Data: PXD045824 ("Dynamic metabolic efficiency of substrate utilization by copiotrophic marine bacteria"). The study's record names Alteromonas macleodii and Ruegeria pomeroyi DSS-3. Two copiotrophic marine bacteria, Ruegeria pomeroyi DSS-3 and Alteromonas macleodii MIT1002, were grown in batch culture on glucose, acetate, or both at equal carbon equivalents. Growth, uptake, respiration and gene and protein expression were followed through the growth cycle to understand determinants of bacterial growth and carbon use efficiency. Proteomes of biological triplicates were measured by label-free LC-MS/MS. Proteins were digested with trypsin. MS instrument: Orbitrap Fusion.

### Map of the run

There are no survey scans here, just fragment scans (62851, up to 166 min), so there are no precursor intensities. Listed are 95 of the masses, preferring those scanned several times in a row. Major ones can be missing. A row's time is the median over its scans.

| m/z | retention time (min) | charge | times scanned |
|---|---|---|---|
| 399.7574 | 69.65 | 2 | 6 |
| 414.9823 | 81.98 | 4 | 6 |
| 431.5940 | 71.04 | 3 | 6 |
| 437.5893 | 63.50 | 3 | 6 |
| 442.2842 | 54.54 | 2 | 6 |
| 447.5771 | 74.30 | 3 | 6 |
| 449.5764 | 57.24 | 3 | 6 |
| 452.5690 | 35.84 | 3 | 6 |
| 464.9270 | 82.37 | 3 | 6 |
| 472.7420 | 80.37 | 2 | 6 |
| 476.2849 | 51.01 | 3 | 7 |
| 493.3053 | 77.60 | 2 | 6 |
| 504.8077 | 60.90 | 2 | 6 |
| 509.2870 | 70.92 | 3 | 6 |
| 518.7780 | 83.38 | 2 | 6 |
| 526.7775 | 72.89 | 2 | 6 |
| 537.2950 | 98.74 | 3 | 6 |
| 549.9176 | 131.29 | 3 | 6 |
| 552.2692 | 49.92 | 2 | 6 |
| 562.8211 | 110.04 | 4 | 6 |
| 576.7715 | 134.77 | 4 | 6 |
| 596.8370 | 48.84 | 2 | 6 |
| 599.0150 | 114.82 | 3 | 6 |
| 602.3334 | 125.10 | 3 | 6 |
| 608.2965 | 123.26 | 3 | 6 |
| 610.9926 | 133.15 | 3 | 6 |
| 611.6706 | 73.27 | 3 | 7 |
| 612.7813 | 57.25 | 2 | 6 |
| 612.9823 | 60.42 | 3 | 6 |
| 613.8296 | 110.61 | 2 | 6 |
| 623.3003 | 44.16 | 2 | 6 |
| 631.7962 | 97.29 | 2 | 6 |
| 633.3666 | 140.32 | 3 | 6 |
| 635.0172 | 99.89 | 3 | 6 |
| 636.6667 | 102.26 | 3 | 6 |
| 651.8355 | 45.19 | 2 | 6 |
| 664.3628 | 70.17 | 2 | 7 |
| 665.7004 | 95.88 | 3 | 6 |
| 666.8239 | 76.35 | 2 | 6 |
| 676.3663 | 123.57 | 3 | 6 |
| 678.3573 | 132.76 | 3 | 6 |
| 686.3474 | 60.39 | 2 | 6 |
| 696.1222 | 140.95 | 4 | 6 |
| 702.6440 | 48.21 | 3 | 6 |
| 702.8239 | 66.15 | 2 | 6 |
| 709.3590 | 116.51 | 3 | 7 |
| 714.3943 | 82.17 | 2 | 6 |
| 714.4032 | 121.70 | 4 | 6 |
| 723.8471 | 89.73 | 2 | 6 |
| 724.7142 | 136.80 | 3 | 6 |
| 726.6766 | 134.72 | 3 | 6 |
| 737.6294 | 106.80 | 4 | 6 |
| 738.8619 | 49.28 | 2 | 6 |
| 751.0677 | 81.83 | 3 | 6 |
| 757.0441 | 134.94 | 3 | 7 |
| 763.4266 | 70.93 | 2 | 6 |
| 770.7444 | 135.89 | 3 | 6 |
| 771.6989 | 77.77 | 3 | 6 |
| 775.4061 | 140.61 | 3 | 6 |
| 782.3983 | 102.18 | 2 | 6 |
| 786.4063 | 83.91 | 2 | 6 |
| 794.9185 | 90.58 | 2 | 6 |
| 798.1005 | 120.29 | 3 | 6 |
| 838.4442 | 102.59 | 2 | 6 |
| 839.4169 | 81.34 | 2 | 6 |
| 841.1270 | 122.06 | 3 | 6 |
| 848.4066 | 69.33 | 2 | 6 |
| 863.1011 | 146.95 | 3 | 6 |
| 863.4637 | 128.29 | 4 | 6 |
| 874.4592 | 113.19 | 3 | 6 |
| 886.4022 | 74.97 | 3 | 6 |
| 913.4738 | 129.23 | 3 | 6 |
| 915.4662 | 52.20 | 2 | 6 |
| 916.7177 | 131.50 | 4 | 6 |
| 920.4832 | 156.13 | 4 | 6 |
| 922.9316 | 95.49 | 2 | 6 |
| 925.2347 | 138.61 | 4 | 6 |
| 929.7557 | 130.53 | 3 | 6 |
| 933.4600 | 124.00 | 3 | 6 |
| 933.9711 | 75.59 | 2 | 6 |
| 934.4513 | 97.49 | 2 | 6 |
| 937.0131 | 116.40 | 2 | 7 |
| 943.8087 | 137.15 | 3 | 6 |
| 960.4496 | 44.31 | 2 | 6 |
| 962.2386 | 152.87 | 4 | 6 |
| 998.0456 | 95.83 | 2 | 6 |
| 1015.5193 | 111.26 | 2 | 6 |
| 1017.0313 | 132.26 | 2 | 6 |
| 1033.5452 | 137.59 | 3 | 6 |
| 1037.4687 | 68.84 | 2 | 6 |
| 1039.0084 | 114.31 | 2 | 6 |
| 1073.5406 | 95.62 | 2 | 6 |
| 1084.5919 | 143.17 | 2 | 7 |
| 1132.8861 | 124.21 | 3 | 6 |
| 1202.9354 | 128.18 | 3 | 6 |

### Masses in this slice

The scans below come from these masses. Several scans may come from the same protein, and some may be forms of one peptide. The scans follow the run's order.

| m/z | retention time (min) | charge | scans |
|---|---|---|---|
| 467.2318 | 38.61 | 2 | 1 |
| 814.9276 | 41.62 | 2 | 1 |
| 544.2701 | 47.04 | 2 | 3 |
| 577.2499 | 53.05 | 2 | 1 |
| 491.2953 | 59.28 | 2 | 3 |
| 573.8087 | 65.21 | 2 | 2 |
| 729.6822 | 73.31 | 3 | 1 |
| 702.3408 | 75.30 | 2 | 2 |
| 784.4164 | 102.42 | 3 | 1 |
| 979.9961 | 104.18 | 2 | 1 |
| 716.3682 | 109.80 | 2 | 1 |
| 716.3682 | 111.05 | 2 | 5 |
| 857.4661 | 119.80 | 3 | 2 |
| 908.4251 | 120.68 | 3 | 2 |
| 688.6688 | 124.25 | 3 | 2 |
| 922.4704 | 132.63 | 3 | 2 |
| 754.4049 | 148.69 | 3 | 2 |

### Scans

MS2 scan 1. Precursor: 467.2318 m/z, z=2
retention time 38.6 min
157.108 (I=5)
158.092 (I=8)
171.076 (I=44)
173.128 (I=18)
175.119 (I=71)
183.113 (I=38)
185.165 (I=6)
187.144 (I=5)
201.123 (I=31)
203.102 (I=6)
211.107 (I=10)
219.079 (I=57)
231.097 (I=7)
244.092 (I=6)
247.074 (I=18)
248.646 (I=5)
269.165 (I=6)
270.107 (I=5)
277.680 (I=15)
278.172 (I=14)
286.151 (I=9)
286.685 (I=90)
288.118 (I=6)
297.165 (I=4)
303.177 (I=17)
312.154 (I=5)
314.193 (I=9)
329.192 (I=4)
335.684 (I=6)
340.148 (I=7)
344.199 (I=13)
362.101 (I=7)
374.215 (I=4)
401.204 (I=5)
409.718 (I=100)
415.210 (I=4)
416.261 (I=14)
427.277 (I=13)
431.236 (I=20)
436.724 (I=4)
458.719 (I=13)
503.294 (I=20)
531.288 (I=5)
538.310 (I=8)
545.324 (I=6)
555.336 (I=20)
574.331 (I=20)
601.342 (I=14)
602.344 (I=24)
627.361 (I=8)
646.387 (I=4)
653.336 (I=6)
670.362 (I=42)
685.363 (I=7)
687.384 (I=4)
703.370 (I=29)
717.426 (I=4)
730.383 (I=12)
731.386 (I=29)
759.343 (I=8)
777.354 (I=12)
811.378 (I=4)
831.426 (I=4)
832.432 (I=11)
Proposed peptides:
  DMDQLRR	98%
From: Carbamoyl phosphate synthase large chain (carB, Q5LUX9)
Matched peaks:
y1-H2O	157.108
y1-NH3	158.092
y1	175.119
a2	219.079
int(DQ)	244.092
b2	247.074
y4-NH3(2+)	278.172
y4(2+)	286.685
y2-NH3	314.193
y5-NH3(2+)	335.684
y5(2+)	344.199
b3	362.101
y6-NH3(2+)	401.204
y6(2+)	409.718
y3-NH3	427.277
parent-NH3(2+)	458.719
y4-NH3	555.336
y5-NH3	670.362
y5	687.384
b6	759.343
Looks chimeric with: VTEGLGAGAR (2+), giving b2 201.123, y3 303.177, y4 374.215, y5 431.236, y7 601.342, y8 730.383, y9 831.426

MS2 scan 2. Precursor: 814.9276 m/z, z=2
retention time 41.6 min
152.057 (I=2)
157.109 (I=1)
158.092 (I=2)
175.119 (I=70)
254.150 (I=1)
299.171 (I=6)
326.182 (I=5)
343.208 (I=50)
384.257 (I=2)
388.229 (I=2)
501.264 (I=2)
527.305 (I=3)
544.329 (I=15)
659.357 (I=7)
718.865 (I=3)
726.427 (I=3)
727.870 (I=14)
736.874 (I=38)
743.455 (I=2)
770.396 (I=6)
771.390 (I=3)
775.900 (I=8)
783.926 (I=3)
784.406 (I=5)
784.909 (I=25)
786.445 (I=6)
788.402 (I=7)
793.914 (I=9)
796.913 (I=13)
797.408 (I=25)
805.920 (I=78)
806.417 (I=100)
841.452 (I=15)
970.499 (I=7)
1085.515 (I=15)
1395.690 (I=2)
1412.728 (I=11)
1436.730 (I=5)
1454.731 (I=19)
Proposed peptides:
  LGQLTGRDEDNVRR	90%
From: Carbamoyl phosphate synthase large chain (carB, Q5LUX9)
Matched peaks:
y1-H2O	157.109
y1-NH3	158.092
y1	175.119
b3	299.171
y4-NH3	527.305
y4	544.329
y5	659.357
b13-H2O(2+)	718.865
b7	726.427
b13(2+)	727.870
y6-H2O	770.396
y6	788.402
parent-H2O(2+)	805.920
parent-NH3(2+)	806.417
b8	841.452
b9	970.499
b10	1085.515
b13-H2O	1436.730
b13	1454.731

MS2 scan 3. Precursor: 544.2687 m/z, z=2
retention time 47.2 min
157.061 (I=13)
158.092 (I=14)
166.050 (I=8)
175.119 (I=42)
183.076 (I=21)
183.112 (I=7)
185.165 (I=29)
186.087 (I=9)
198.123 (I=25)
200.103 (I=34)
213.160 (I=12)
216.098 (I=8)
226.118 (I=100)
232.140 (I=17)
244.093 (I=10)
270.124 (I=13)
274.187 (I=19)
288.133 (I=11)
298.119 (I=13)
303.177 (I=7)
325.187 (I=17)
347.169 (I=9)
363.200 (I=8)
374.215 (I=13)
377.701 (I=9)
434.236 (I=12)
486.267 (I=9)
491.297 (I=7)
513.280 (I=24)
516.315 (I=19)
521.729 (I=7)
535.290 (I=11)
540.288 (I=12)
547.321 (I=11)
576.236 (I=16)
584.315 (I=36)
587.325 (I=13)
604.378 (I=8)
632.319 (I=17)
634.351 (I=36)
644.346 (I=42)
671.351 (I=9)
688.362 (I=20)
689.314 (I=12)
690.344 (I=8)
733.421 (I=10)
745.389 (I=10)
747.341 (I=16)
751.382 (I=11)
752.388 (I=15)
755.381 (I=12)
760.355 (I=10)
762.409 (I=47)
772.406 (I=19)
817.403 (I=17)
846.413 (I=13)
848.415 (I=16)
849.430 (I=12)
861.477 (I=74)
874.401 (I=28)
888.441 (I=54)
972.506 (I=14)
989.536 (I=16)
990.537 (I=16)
Proposed peptides:
  AQAEGDIEVR	90%
From: Carbamoyl phosphate synthase large chain (carB, Q5LUX9)
Matched peaks:
y1-NH3	158.092
y1	175.119
b2-NH3	183.076
b2	200.103
y2	274.187
y4	516.315
y6	688.362
y7	817.403
y8	888.441
Looks chimeric with: LVNAINDDGR (2+), giving b2 213.160, y2 232.140, y3 347.169, y5 576.236, y7 760.355, y8 874.401

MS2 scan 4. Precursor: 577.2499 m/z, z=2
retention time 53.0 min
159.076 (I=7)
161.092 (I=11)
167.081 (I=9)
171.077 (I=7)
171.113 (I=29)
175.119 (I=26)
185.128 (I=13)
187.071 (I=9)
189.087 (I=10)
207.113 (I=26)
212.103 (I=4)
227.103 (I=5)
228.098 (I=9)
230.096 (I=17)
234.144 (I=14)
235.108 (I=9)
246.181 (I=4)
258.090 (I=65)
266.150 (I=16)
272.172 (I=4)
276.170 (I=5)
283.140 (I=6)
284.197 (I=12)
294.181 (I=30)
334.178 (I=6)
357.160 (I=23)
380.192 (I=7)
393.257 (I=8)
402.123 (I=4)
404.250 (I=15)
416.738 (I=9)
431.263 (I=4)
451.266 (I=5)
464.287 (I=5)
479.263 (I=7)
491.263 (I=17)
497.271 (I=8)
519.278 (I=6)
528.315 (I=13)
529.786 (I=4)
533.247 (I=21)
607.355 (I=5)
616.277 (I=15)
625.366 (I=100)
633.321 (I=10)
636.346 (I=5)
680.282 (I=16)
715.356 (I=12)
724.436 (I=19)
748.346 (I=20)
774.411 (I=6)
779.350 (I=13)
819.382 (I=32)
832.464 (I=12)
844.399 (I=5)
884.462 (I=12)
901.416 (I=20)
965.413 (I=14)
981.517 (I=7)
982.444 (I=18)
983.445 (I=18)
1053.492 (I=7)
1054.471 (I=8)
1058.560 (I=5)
Proposed peptides:
  STGEVM[+15.9949]GWDR	90%
From: Carbamoyl phosphate synthase large chain (carB, Q5LUX9)
Matched peaks:
a2	161.092
b2-H2O	171.077
y1	175.119
b2	189.087
b3-H2O	228.098
y4	533.247
y5	680.282
y6-CH4SO	715.356
y6	779.350
y7-CH4SO	844.399
y8-CH4SO	901.416
y8	965.413
Looks chimeric with: VAYADNDGISK (2+), giving b2 171.113, y2 234.144, b3 334.178, y4 404.250, y5 519.278, y6 633.321, y7 748.346, y8 819.382, y9 982.444

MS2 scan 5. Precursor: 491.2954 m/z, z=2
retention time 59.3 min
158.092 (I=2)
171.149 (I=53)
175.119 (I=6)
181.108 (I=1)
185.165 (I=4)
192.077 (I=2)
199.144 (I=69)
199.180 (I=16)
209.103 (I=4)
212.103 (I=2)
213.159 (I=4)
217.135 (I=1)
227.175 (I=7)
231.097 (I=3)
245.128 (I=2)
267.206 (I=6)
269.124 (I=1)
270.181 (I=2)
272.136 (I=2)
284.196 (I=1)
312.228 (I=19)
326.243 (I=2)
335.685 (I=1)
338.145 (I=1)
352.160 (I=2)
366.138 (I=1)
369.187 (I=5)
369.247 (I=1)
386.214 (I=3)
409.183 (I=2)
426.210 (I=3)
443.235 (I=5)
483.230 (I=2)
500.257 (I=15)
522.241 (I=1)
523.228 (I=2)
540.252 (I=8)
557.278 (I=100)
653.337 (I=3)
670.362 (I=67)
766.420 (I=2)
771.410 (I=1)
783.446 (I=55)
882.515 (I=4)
Proposed peptides:
  VVILGGGPNR	99%
From: Carbamoyl phosphate synthase large chain (carB, Q5LUX9)
Matched peaks:
y1-NH3	158.092
a2	171.149
y1	175.119
int(VI-CO)	185.165
b2	199.144
int(IL-CO)	199.180
int(PN)	212.103
int(VI)	213.159
int(IL)	227.175
int(GPN)	269.124
y2-NH3	272.136
int(ILG)	284.196
b3	312.228
int(VIL)	326.243
y7(2+)	335.685
y3-NH3	369.187
y3	386.214
y4-NH3	426.210
y4	443.235
y5-NH3	483.230
y5	500.257
y6-NH3	540.252
y6	557.278
y7-NH3	653.337
y7	670.362
y8-NH3	766.420
y8	783.446
y9	882.515

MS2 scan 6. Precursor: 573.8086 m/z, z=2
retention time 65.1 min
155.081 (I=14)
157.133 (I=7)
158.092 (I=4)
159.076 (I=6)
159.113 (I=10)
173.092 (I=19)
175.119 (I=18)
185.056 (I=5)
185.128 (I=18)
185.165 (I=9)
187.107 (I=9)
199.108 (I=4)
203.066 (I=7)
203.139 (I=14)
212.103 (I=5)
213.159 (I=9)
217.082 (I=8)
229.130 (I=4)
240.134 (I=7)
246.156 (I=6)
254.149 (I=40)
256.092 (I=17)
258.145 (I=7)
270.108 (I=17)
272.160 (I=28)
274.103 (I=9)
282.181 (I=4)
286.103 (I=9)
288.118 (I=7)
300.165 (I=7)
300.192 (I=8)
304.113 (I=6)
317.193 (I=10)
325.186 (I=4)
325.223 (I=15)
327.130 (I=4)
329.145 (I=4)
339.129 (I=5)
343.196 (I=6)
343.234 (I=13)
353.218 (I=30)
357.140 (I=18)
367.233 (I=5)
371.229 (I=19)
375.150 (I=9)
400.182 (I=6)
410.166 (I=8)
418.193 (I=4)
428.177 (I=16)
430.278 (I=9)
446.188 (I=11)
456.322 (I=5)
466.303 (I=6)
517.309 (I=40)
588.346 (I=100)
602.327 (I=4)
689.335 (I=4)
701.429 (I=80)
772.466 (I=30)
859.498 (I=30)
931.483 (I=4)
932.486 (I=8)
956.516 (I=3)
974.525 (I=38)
Proposed peptides:
  ATDSAIASIAAR	99%
From: Carbamoyl phosphate synthase large chain (carB, Q5LUX9)
Matched peaks:
b2-H2O	155.081
int(AI-CO)	157.133
y1-NH3	158.092
int(SA)	159.076
b2	173.092
y1	175.119
int(DS-H2O)	185.056
int(AI)	185.128
int(DS)	203.066
int(TD)	217.082
y2-NH3	229.130
y2	246.156
int(SAI-H2O)	254.149
int(DSA-H2O)	256.092
b3-H2O	270.108
int(SAI)	272.160
int(DSA)	274.103
int(TDS-H2O)	286.103
b3	288.118
y3-NH3	300.165
int(TDS)	304.113
y3	317.193
int(SAIA)	343.196
b4-H2O	357.140
b4	375.150
a5	418.193
b5-H2O	428.177
y4	430.278
b5	446.188
y5	517.309
y6	588.346
y7	701.429
y8	772.466
y9	859.498
y10-H2O	956.516
y10	974.525

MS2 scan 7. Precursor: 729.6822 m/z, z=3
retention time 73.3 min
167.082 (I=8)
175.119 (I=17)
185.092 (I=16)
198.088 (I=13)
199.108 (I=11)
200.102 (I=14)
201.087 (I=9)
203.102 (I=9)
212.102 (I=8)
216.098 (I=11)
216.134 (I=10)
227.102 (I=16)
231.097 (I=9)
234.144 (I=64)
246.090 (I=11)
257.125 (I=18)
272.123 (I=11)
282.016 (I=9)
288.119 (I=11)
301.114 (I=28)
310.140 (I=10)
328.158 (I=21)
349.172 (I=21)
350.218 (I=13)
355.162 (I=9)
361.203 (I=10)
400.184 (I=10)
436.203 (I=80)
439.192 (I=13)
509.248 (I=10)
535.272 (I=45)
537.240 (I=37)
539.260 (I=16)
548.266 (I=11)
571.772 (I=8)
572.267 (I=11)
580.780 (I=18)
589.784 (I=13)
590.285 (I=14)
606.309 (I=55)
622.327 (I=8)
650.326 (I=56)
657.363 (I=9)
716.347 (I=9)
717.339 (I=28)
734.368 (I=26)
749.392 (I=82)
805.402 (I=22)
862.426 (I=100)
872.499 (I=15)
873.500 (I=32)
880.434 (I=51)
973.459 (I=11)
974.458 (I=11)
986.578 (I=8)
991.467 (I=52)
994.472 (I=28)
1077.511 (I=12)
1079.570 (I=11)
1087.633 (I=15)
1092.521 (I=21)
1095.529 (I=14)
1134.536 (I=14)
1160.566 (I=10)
Proposed peptides:
  DGQVHLVMNTTEGAQAVSDSK	99%
From: Carbamoyl phosphate synthase large chain (carB, Q5LUX9)
Matched peaks:
int(TT-H2O)	185.092
int(NT-H2O)	198.088
int(AQ)	200.102
int(TT)	203.102
int(NT)	216.098
y2-H2O	216.134
int(TE)	231.097
y2	234.144
int(MN)	246.090
int(GAQ)	257.125
int(TEG)	288.119
b3	301.114
y3	349.172
int(VHL)	350.218
b4	400.184
y4	436.203
a5	509.248
y5	535.272
b5	537.240
b10-H2O(2+)	539.260
b10(2+)	548.266
b11-H2O(2+)	589.784
b11-H2O(2+) isotope	590.285
y6	606.309
a6	622.327
b6	650.326
y7-NH3	717.339
y7	734.368
b7	749.392
y8	805.402
y9	862.426
b8	880.434
y10-H2O	973.459
y10-H2O isotope	974.458
y10	991.467
b9	994.472
b10-H2O	1077.511
y11	1092.521
b10	1095.529

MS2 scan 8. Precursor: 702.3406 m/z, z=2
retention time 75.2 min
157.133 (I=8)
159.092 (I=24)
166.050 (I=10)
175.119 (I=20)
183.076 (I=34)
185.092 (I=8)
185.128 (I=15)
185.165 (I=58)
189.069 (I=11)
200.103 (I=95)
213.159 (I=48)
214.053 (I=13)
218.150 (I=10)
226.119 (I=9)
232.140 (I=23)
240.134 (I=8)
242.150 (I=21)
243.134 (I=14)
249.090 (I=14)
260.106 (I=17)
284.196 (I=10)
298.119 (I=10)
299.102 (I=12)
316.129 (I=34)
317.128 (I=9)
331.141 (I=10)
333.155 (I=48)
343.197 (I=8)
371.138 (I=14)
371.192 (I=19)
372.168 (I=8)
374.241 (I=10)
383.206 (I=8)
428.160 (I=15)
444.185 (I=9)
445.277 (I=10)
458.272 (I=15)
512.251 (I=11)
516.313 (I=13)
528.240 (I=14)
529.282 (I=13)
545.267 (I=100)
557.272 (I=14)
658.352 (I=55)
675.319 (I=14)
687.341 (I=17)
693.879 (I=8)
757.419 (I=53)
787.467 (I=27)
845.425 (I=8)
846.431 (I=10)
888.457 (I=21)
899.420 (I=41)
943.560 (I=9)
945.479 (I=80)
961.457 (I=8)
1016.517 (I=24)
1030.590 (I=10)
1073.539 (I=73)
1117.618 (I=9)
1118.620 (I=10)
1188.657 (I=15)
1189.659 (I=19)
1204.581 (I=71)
Proposed peptides:
  AQMGAGMVLPSEGR	99%
From: Carbamoyl phosphate synthase large chain (carB, Q5LUX9)
Matched peaks:
y1	175.119
b2-NH3	183.076
int(PS)	185.092
int(MG)	189.069
b2	200.103
y2	232.140
int(QM)	260.106
int(QMG)	317.128
b3	331.141
b4-NH3	371.138
y5-NH3	528.240
y5	545.267
y6	658.352
y7	757.419
y8	888.457
y9	945.479
y10	1016.517
y11	1073.539
y12	1204.581
Looks chimeric with: LVASSGVGTIAAGVAK (2+), giving b2 213.159, y2 218.150, b3 284.196, y4 374.241, y5 445.277, y6 516.313, y9 787.467, y11 943.560, y12 1030.590, y13 1117.618, y14 1188.657

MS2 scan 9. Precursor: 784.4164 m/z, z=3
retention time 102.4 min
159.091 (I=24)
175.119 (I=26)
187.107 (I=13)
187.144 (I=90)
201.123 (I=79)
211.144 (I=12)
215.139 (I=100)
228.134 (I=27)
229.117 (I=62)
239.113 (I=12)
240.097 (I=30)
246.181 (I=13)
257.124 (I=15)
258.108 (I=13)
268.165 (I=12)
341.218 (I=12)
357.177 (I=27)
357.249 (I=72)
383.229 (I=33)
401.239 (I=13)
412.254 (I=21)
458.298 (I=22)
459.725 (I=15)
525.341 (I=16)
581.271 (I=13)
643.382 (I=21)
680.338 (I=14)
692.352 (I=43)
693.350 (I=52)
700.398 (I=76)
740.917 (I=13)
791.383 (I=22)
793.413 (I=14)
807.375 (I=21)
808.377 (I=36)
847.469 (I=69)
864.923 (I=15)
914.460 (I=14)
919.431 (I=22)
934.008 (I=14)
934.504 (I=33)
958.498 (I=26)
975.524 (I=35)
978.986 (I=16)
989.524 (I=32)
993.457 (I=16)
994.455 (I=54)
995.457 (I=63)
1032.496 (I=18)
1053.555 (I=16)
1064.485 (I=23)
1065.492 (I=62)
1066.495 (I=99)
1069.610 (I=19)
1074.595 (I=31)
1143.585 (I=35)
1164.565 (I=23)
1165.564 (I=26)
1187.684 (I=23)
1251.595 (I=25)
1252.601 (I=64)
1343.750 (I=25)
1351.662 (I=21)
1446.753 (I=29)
Proposed peptides:
  VEQQN[+0.9840]GTLHGVIVQFGGQTPLK	90%
From: Carbamoyl phosphate synthase large chain (carB, Q5LUX9)
Matched peaks:
a2	201.123
b2	229.117
int(IVQ)	341.218
b3	357.177
y3	357.249
y4	458.298
y6	643.382
y7	700.398
y14(2+)	740.917
y8	847.469
y18(2+)	934.008
y9-NH3	958.498
y9	975.524
y19-NH3(2+)	989.524
y20-NH3(2+)	1053.555
b10	1065.492
y10	1074.595
b11	1164.565
b11 isotope	1165.564
y11	1187.684

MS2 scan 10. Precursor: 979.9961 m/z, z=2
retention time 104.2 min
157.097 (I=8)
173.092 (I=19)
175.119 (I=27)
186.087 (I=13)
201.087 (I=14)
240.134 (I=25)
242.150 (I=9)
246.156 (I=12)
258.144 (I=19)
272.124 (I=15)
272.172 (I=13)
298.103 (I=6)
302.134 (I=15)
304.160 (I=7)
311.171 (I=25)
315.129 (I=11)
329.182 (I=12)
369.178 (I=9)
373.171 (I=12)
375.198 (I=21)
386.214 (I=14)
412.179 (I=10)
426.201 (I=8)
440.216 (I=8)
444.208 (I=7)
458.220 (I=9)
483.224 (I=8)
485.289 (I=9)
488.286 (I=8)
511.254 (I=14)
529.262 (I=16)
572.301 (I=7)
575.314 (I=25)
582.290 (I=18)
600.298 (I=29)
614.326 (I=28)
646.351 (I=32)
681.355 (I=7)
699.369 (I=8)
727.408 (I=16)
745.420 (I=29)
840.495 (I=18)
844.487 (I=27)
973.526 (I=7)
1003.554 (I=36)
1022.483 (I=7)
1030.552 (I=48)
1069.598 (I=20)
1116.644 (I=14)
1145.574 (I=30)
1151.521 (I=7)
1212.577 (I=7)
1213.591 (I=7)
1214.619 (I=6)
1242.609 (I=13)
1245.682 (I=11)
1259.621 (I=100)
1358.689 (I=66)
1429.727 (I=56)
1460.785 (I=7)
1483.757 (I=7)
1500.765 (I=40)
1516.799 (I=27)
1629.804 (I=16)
Proposed peptides:
  ANEQGVDEIYLIEVNPR	99%
From: Carbamoyl phosphate synthase large chain (carB, Q5LUX9)
Matched peaks:
y1	175.119
b2	186.087
int(GVD)	272.124
y2	272.172
b3-NH3	298.103
int(VNP)	311.171
b3	315.129
y3	386.214
int(EVNP)	440.216
y4	485.289
y5	614.326
y6	727.408
y7	840.495
y8	1003.554
y9	1116.644
y10	1245.682
y13	1516.799
Looks chimeric with: GVTAEAAVNDGEVVASLAER (2+), giving b2 157.097, b3 258.144, y2 304.160, b4 329.182, y3 375.198, y4 488.286, b6 529.262, y5 575.314, b7 600.298, y6 646.351, b8 699.369, y7 745.420, y8 844.487, y9 973.526, y10 1030.552, y11 1145.574, y12 1259.621, y13 1358.689, y14 1429.727, y15 1500.765, y16 1629.804

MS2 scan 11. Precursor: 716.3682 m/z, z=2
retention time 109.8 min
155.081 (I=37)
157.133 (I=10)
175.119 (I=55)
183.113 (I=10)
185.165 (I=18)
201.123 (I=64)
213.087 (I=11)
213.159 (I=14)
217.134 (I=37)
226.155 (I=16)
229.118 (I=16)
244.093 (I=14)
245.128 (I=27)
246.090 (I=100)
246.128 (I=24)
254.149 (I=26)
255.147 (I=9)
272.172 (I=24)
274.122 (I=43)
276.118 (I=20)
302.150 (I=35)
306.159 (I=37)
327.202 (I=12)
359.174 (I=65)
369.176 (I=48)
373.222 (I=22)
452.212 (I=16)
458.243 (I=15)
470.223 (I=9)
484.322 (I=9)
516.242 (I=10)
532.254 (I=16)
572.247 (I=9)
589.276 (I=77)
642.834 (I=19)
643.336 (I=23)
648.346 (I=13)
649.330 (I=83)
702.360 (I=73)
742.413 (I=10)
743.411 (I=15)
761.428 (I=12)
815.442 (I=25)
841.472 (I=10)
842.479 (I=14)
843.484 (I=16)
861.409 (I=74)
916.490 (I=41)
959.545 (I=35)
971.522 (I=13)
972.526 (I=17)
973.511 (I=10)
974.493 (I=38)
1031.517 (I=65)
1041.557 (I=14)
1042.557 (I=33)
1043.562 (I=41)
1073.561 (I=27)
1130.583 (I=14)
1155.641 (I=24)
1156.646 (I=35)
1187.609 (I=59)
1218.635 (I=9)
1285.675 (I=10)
Proposed peptides:
  FPGVDTILGPEMR	99%
From: Carbamoyl phosphate synthase large chain (carB, Q5LUX9)
Matched peaks:
y1	175.119
a2	217.134
b2	245.128
int(PGV)	254.149
b3	302.150
y2	306.159
int(PGVD)	369.176
int(PGVDT)	470.223
b5	516.242
y4	532.254
y5-NH3	572.247
y5	589.276
y12(2+)	642.834
y12(2+) isotope	643.336
y6	702.360
y7	815.442
y8	916.490
y9	1031.517
y10	1130.583
y11	1187.609

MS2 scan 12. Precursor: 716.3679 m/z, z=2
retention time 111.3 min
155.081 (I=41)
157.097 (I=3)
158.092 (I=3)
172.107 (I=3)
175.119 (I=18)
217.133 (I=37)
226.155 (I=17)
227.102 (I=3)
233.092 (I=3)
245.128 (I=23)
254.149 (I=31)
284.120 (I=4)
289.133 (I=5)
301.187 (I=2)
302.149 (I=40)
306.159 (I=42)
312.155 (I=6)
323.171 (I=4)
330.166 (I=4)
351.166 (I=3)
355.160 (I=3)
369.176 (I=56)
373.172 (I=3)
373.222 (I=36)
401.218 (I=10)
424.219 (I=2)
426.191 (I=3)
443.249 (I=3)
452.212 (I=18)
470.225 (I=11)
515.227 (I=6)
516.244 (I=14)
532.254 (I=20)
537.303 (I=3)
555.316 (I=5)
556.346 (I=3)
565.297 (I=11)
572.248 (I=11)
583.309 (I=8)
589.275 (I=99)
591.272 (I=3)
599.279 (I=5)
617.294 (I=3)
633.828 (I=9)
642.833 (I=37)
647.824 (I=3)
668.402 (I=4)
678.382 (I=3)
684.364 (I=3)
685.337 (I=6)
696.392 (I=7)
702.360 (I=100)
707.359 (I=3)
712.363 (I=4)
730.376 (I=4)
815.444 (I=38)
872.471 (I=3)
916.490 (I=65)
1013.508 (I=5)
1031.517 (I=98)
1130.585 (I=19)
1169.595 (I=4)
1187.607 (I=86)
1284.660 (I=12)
The same precursor as scan 11, but 2 min later. Recurring here: that scan's y5, y6, y7, y8, y9, y10, y11 and y12(2+).
Proposed peptides:
  FPGVDTILGPEMR	99%
From: Carbamoyl phosphate synthase large chain (carB, Q5LUX9)
Matched peaks:
int(PG)	155.081
int(GV)	157.097
y1-NH3	158.092
y1	175.119
a2	217.133
int(PE)	227.102
b2	245.128
int(PGV)	254.149
y2-NH3	289.133
b3	302.149
y2	306.159
int(DTI-H2O)	312.155
int(DTI)	330.166
int(PGVD)	369.176
int(GVDT)	373.172
a4	373.222
b4	401.218
int(DTIL)	443.249
int(PGVDT)	470.225
y4-NH3	515.227
b5	516.244
y4	532.254
y5-NH3	572.248
int(PGVDTI)	583.309
y5	589.275
b6-H2O	599.279
b6	617.294
y12-H2O(2+)	633.828
y12(2+)	642.833
y6-NH3	685.337
y6	702.360
parent-H2O(2+)	707.359
b7-H2O	712.363
b7	730.376
y7	815.444
y8	916.490
y9-H2O	1013.508
y9	1031.517
y10	1130.585
y11-H2O	1169.595
y11	1187.607
y12	1284.660

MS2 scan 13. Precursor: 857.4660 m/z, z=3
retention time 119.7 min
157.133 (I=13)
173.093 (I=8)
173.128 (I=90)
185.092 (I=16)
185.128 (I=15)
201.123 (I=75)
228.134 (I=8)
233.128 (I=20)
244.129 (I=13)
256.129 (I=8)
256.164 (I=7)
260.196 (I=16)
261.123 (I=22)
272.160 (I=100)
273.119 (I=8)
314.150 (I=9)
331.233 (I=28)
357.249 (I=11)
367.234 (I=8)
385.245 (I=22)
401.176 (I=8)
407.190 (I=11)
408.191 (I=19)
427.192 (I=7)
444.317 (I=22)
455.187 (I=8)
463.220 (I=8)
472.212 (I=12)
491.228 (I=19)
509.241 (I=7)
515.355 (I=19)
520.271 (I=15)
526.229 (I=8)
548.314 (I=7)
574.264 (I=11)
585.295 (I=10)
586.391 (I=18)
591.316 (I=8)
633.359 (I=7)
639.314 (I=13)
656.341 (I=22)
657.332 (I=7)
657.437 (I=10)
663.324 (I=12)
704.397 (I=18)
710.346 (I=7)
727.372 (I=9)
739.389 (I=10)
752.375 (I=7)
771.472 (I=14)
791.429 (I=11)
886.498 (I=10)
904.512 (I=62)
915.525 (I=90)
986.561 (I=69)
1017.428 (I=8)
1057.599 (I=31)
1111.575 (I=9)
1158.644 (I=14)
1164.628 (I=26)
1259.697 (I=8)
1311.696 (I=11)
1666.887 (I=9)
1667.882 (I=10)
Proposed peptides:
  SIALYDKIPYFTTAAGSNAAALAIK	99%
From: Carbamoyl phosphate synthase large chain (carB, Q5LUX9)
Matched peaks:
int(IA-CO)	157.133
int(TA)	173.093
a2	173.128
int(IA)	185.128
b2	201.123
int(PY-CO)	233.128
int(DK)	244.129
int(AAL)	256.164
y2	260.196
int(PY)	261.123
b3	272.160
int(SNA)	273.119
y3	331.233
a4	357.249
b4-H2O	367.234
b4	385.245
int(YDK)	407.190
int(PYF)	408.191
y4	444.317
int(ALYD)	463.220
int(PYFT)	509.241
y5	515.355
y6	586.391
y8	771.472
b7	791.429
b8-H2O	886.498
b8	904.512
y10	915.525
y11	986.561
y12	1057.599
b22-H2O(2+)	1111.575
y13	1158.644
b10	1164.628
y14	1259.697
b11	1311.696
y17	1666.887
y17 isotope	1667.882

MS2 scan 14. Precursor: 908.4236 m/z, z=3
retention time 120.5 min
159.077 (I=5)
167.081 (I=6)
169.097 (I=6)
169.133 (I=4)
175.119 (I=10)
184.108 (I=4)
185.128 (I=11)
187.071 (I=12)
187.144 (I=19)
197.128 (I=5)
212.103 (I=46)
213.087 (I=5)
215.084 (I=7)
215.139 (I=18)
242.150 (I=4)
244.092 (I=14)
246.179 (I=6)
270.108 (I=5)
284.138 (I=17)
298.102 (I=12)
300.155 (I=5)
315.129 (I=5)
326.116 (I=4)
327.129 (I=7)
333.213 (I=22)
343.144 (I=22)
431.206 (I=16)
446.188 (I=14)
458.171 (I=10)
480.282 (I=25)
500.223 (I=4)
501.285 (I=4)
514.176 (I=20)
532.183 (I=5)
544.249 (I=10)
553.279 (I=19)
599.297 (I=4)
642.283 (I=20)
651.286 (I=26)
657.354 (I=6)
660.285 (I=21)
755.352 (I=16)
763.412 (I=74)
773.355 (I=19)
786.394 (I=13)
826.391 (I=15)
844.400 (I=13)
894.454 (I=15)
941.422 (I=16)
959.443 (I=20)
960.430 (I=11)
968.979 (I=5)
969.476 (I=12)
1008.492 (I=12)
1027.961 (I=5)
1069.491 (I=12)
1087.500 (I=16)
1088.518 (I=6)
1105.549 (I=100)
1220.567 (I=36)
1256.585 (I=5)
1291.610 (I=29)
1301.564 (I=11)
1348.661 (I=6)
Proposed peptides:
  EGEDTKIADQMTLADPNMPWFSVK	99%
From: Carbamoyl phosphate synthase large chain (carB, Q5LUX9)
Matched peaks:
a2	159.077
int(PN-CO)	184.108
int(IA)	185.128
b2	187.071
int(TL-CO)	187.144
int(TL-H2O)	197.128
int(PN)	212.103
int(DP)	213.087
int(TL)	215.139
int(DQ)	244.092
y2	246.179
int(PW)	284.138
b3-H2O	298.102
int(IAD)	300.155
int(ADQ)	315.129
int(DPN)	327.129
y3	333.213
int(PNM)	343.144
int(PWF)	431.206
int(DPNM)	458.171
y4	480.282
b5-H2O	514.176
b5	532.183
b10(2+)	544.249
y9(2+)	553.279
b6-H2O	642.283
b12-H2O(2+)	651.286
b6	660.285
b7-H2O	755.352
y6	763.412
b7	773.355
b8-H2O	826.391
b8	844.400
y7	894.454
b9-H2O	941.422
b9	959.443
y8	1008.492
b10-H2O	1069.491
b10	1087.500
y9-NH3	1088.518
y9	1105.549
y10	1220.567
y11	1291.610
b12-H2O	1301.564

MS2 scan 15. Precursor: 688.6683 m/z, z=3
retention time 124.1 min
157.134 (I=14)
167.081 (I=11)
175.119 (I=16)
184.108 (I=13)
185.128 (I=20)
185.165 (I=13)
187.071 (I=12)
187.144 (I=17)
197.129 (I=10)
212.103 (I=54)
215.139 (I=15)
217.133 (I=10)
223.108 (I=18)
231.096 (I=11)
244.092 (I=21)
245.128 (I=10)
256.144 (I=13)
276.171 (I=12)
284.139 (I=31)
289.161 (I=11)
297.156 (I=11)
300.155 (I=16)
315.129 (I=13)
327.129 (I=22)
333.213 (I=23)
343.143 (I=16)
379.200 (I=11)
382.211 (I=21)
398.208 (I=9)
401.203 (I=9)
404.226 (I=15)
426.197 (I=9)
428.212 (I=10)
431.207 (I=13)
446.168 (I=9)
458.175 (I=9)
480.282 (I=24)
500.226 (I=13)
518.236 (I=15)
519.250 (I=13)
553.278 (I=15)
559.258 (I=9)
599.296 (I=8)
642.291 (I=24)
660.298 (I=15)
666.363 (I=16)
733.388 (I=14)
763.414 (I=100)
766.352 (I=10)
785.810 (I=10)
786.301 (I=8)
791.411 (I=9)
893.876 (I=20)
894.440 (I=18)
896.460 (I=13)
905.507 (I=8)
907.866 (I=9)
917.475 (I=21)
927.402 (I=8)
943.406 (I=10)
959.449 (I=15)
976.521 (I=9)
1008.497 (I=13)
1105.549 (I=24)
Relative to scan 14, this peptide measures about 659.27 Da lighter. Recurring here: that scan's y3, y4, y6, y8, y9 and y9(2+). Shifted by that mass: that scan's b8 to 185.128 (b2 here).
Proposed peptides:
  IADQMTLADPNMPWFSVK	99%
From: Carbamoyl phosphate synthase large chain (carB, Q5LUX9)
Matched peaks:
a2	157.134
b2	185.128
b3	300.155
int(ADQ)	315.129
int(DPN)	327.129
y3	333.213
int(PNM)	343.143
y6(2+)	382.211
int(TLAD)	401.203
b4	428.212
int(PWF)	431.207
int(ADQM)	446.168
y4	480.282
int(PWFS)	518.236
y9(2+)	553.278
b5	559.258
b6-H2O	642.291
b6	660.298
y5	666.363
y6	763.414
b9	959.449
y8	1008.497
y9	1105.549

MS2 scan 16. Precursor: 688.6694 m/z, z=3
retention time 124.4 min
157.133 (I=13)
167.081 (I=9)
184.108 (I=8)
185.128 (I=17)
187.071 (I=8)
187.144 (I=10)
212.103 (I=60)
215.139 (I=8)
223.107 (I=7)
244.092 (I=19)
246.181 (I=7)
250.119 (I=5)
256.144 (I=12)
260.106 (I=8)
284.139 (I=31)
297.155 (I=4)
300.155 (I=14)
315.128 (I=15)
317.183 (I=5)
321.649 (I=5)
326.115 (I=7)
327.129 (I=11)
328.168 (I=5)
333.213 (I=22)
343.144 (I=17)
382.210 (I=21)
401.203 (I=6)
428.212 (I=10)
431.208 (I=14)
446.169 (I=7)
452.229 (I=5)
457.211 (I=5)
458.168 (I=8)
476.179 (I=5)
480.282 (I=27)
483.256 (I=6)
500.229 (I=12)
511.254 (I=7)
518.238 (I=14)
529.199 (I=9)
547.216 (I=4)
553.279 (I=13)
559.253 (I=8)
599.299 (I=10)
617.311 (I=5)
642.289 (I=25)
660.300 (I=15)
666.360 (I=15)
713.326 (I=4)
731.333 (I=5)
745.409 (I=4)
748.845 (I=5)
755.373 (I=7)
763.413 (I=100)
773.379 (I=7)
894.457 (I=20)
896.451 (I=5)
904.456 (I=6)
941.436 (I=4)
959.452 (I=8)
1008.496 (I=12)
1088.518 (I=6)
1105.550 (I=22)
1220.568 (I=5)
Same precursor as scan 15 and at about the same time. The peaks in common include scan 15's y3, y4, y5, y6, y6(2+), y8, y9 and y9(2+).
Proposed peptides:
  IADQMTLADPNMPWFSVK	99%
From: Carbamoyl phosphate synthase large chain (carB, Q5LUX9)
Matched peaks:
a2	157.133
int(PN-CO)	184.108
b2	185.128
int(AD)	187.071
int(TL-CO)	187.144
int(PN)	212.103
int(TL)	215.139
int(DQ)	244.092
y2	246.181
int(PW-CO)	256.144
int(QM)	260.106
int(PW)	284.139
b3	300.155
int(ADQ)	315.128
int(DPN)	327.129
y3	333.213
int(PNM)	343.144
y6(2+)	382.210
int(TLAD)	401.203
b4	428.212
int(PWF)	431.208
int(ADQM)	446.169
int(DPNM)	458.168
int(DQMT)	476.179
y4	480.282
int(PWFS)	518.238
y9(2+)	553.279
b5	559.253
int(PWFSV)	617.311
b6-H2O	642.289
b6	660.300
y5	666.360
y6-H2O	745.409
b7-H2O	755.373
y6	763.413
b7	773.379
y7	894.457
b9-H2O	941.436
b9	959.452
y8	1008.496
y9-NH3	1088.518
y9	1105.550
y10	1220.568

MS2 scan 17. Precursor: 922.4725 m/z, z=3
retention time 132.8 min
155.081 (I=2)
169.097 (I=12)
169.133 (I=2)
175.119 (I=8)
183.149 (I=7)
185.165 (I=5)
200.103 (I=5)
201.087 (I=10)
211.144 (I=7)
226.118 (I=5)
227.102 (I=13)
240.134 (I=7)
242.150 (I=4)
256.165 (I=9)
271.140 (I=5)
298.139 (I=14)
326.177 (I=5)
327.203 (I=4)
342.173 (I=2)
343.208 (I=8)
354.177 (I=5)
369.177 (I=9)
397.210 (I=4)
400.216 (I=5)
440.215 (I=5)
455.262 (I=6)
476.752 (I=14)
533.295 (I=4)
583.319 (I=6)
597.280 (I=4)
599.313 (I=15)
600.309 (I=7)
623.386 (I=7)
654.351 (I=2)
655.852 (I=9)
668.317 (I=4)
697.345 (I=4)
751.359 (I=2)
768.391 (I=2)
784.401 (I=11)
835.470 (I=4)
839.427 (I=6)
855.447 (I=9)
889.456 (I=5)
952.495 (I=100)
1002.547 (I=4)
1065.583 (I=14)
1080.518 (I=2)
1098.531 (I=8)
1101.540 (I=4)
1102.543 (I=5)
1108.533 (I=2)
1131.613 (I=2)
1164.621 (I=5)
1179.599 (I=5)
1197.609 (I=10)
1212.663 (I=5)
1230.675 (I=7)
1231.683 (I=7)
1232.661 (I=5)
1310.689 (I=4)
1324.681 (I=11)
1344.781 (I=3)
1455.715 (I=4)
Proposed peptides:
  IADGSLSEHAALPSERRIAEETGISR	35%
  IVSENM[+15.9949]PGLQSAAIGIWVTAGGRHER	10%
  anything else	55%
More than one sequence is compatible with the scan.
From: Transcriptional regulator, GntR family (SPO2439, Q5LQP9), if the peptide is right
Matched peaks, taking the likeliest candidate:
y1	175.119
int(AAL)	256.165
y5	533.295
b18(2+)	952.495
b21-NH3(2+)	1108.533
y10	1131.613

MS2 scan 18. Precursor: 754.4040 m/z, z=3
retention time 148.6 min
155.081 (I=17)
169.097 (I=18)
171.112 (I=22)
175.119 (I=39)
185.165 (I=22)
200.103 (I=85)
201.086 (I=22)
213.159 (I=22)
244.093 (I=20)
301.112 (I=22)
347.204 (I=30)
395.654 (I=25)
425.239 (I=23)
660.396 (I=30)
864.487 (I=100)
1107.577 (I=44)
Proposed peptides:
  GAAMLEAAQVLVDQGFTLVATR	90%
From: Carbamoyl phosphate synthase large chain (carB, Q5LUX9)
Matched peaks:
int(VA)	171.112
y1	175.119
int(VL-CO)	185.165
b3	200.103
int(EA)	201.086
int(VL)	213.159
int(DQ)	244.093
int(DQG)	301.112
y3	347.204
y6	660.396
y8	864.487
y10	1107.577

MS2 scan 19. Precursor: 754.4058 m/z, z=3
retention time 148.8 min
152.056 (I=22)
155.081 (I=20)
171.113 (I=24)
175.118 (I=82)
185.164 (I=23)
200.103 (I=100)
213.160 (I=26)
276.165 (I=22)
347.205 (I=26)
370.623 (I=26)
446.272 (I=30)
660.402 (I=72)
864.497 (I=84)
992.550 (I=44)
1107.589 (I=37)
The same precursor as scan 18 and at about the same time. Shared peaks include that scan's b3, y1, y3, y6, y8 and y10.
Proposed peptides:
  GAAMLEAAQVLVDQGFTLVATR	90%
From: Carbamoyl phosphate synthase large chain (carB, Q5LUX9)
Matched peaks:
int(VA)	171.113
y1	175.118
int(VL-CO)	185.164
b3	200.103
int(VL)	213.160
y2	276.165
y3	347.205
y4	446.272
y6	660.402
y8	864.497
y9	992.550
y10	1107.589

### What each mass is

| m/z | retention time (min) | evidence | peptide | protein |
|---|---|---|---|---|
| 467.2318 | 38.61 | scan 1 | DMDQLRR | carB |
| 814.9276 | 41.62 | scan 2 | LGQLTGRDEDNVRR | carB |
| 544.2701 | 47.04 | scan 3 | AQAEGDIEVR | carB |
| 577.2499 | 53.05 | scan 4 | STGEVM[+15.9949]GWDR | carB |
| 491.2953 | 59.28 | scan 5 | VVILGGGPNR | carB |
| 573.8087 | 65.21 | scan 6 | ATDSAIASIAAR | carB |
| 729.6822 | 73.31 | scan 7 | DGQVHLVMNTTEGAQAVSDSK | carB |
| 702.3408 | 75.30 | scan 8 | AQMGAGMVLPSEGR | carB |
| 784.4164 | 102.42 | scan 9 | VEQQN[+0.9840]GTLHGVIVQFGGQTPLK | carB |
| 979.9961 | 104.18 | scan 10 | ANEQGVDEIYLIEVNPR | carB |
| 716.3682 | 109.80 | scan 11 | FPGVDTILGPEMR | carB |
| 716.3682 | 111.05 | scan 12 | FPGVDTILGPEMR | carB |
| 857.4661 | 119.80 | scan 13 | SIALYDKIPYFTTAAGSNAAALAIK | carB |
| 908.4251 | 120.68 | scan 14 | EGEDTKIADQMTLADPNMPWFSVK | carB |
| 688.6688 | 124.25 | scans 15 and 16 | IADQMTLADPNMPWFSVK | carB |
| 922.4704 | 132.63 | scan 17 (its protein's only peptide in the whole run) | IADGSLSEHAALPSERRIAEETGISR (only a guess) | Transcriptional regulator, GntR family (Q5LQP9), if the peptide is right (rests on one peptide) |
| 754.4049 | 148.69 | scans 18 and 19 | GAAMLEAAQVLVDQGFTLVATR | carB |

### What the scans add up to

- Scans 1, 2, 3, 4, 5, 6, 7, 8, 9, 10, 11, 12, 13, 14, 15, 16, 18 and 19: 15 peptides of Carbamoyl phosphate synthase large chain (carB, Q5LUX9). These scans cover residues 523-536, 588-597, 658-679, 760-766, 864-880, 891-902, 920-943, 952-974, 983-996, 1007-1028, 1060-1080 and 1084-1118 of its 1122 residues.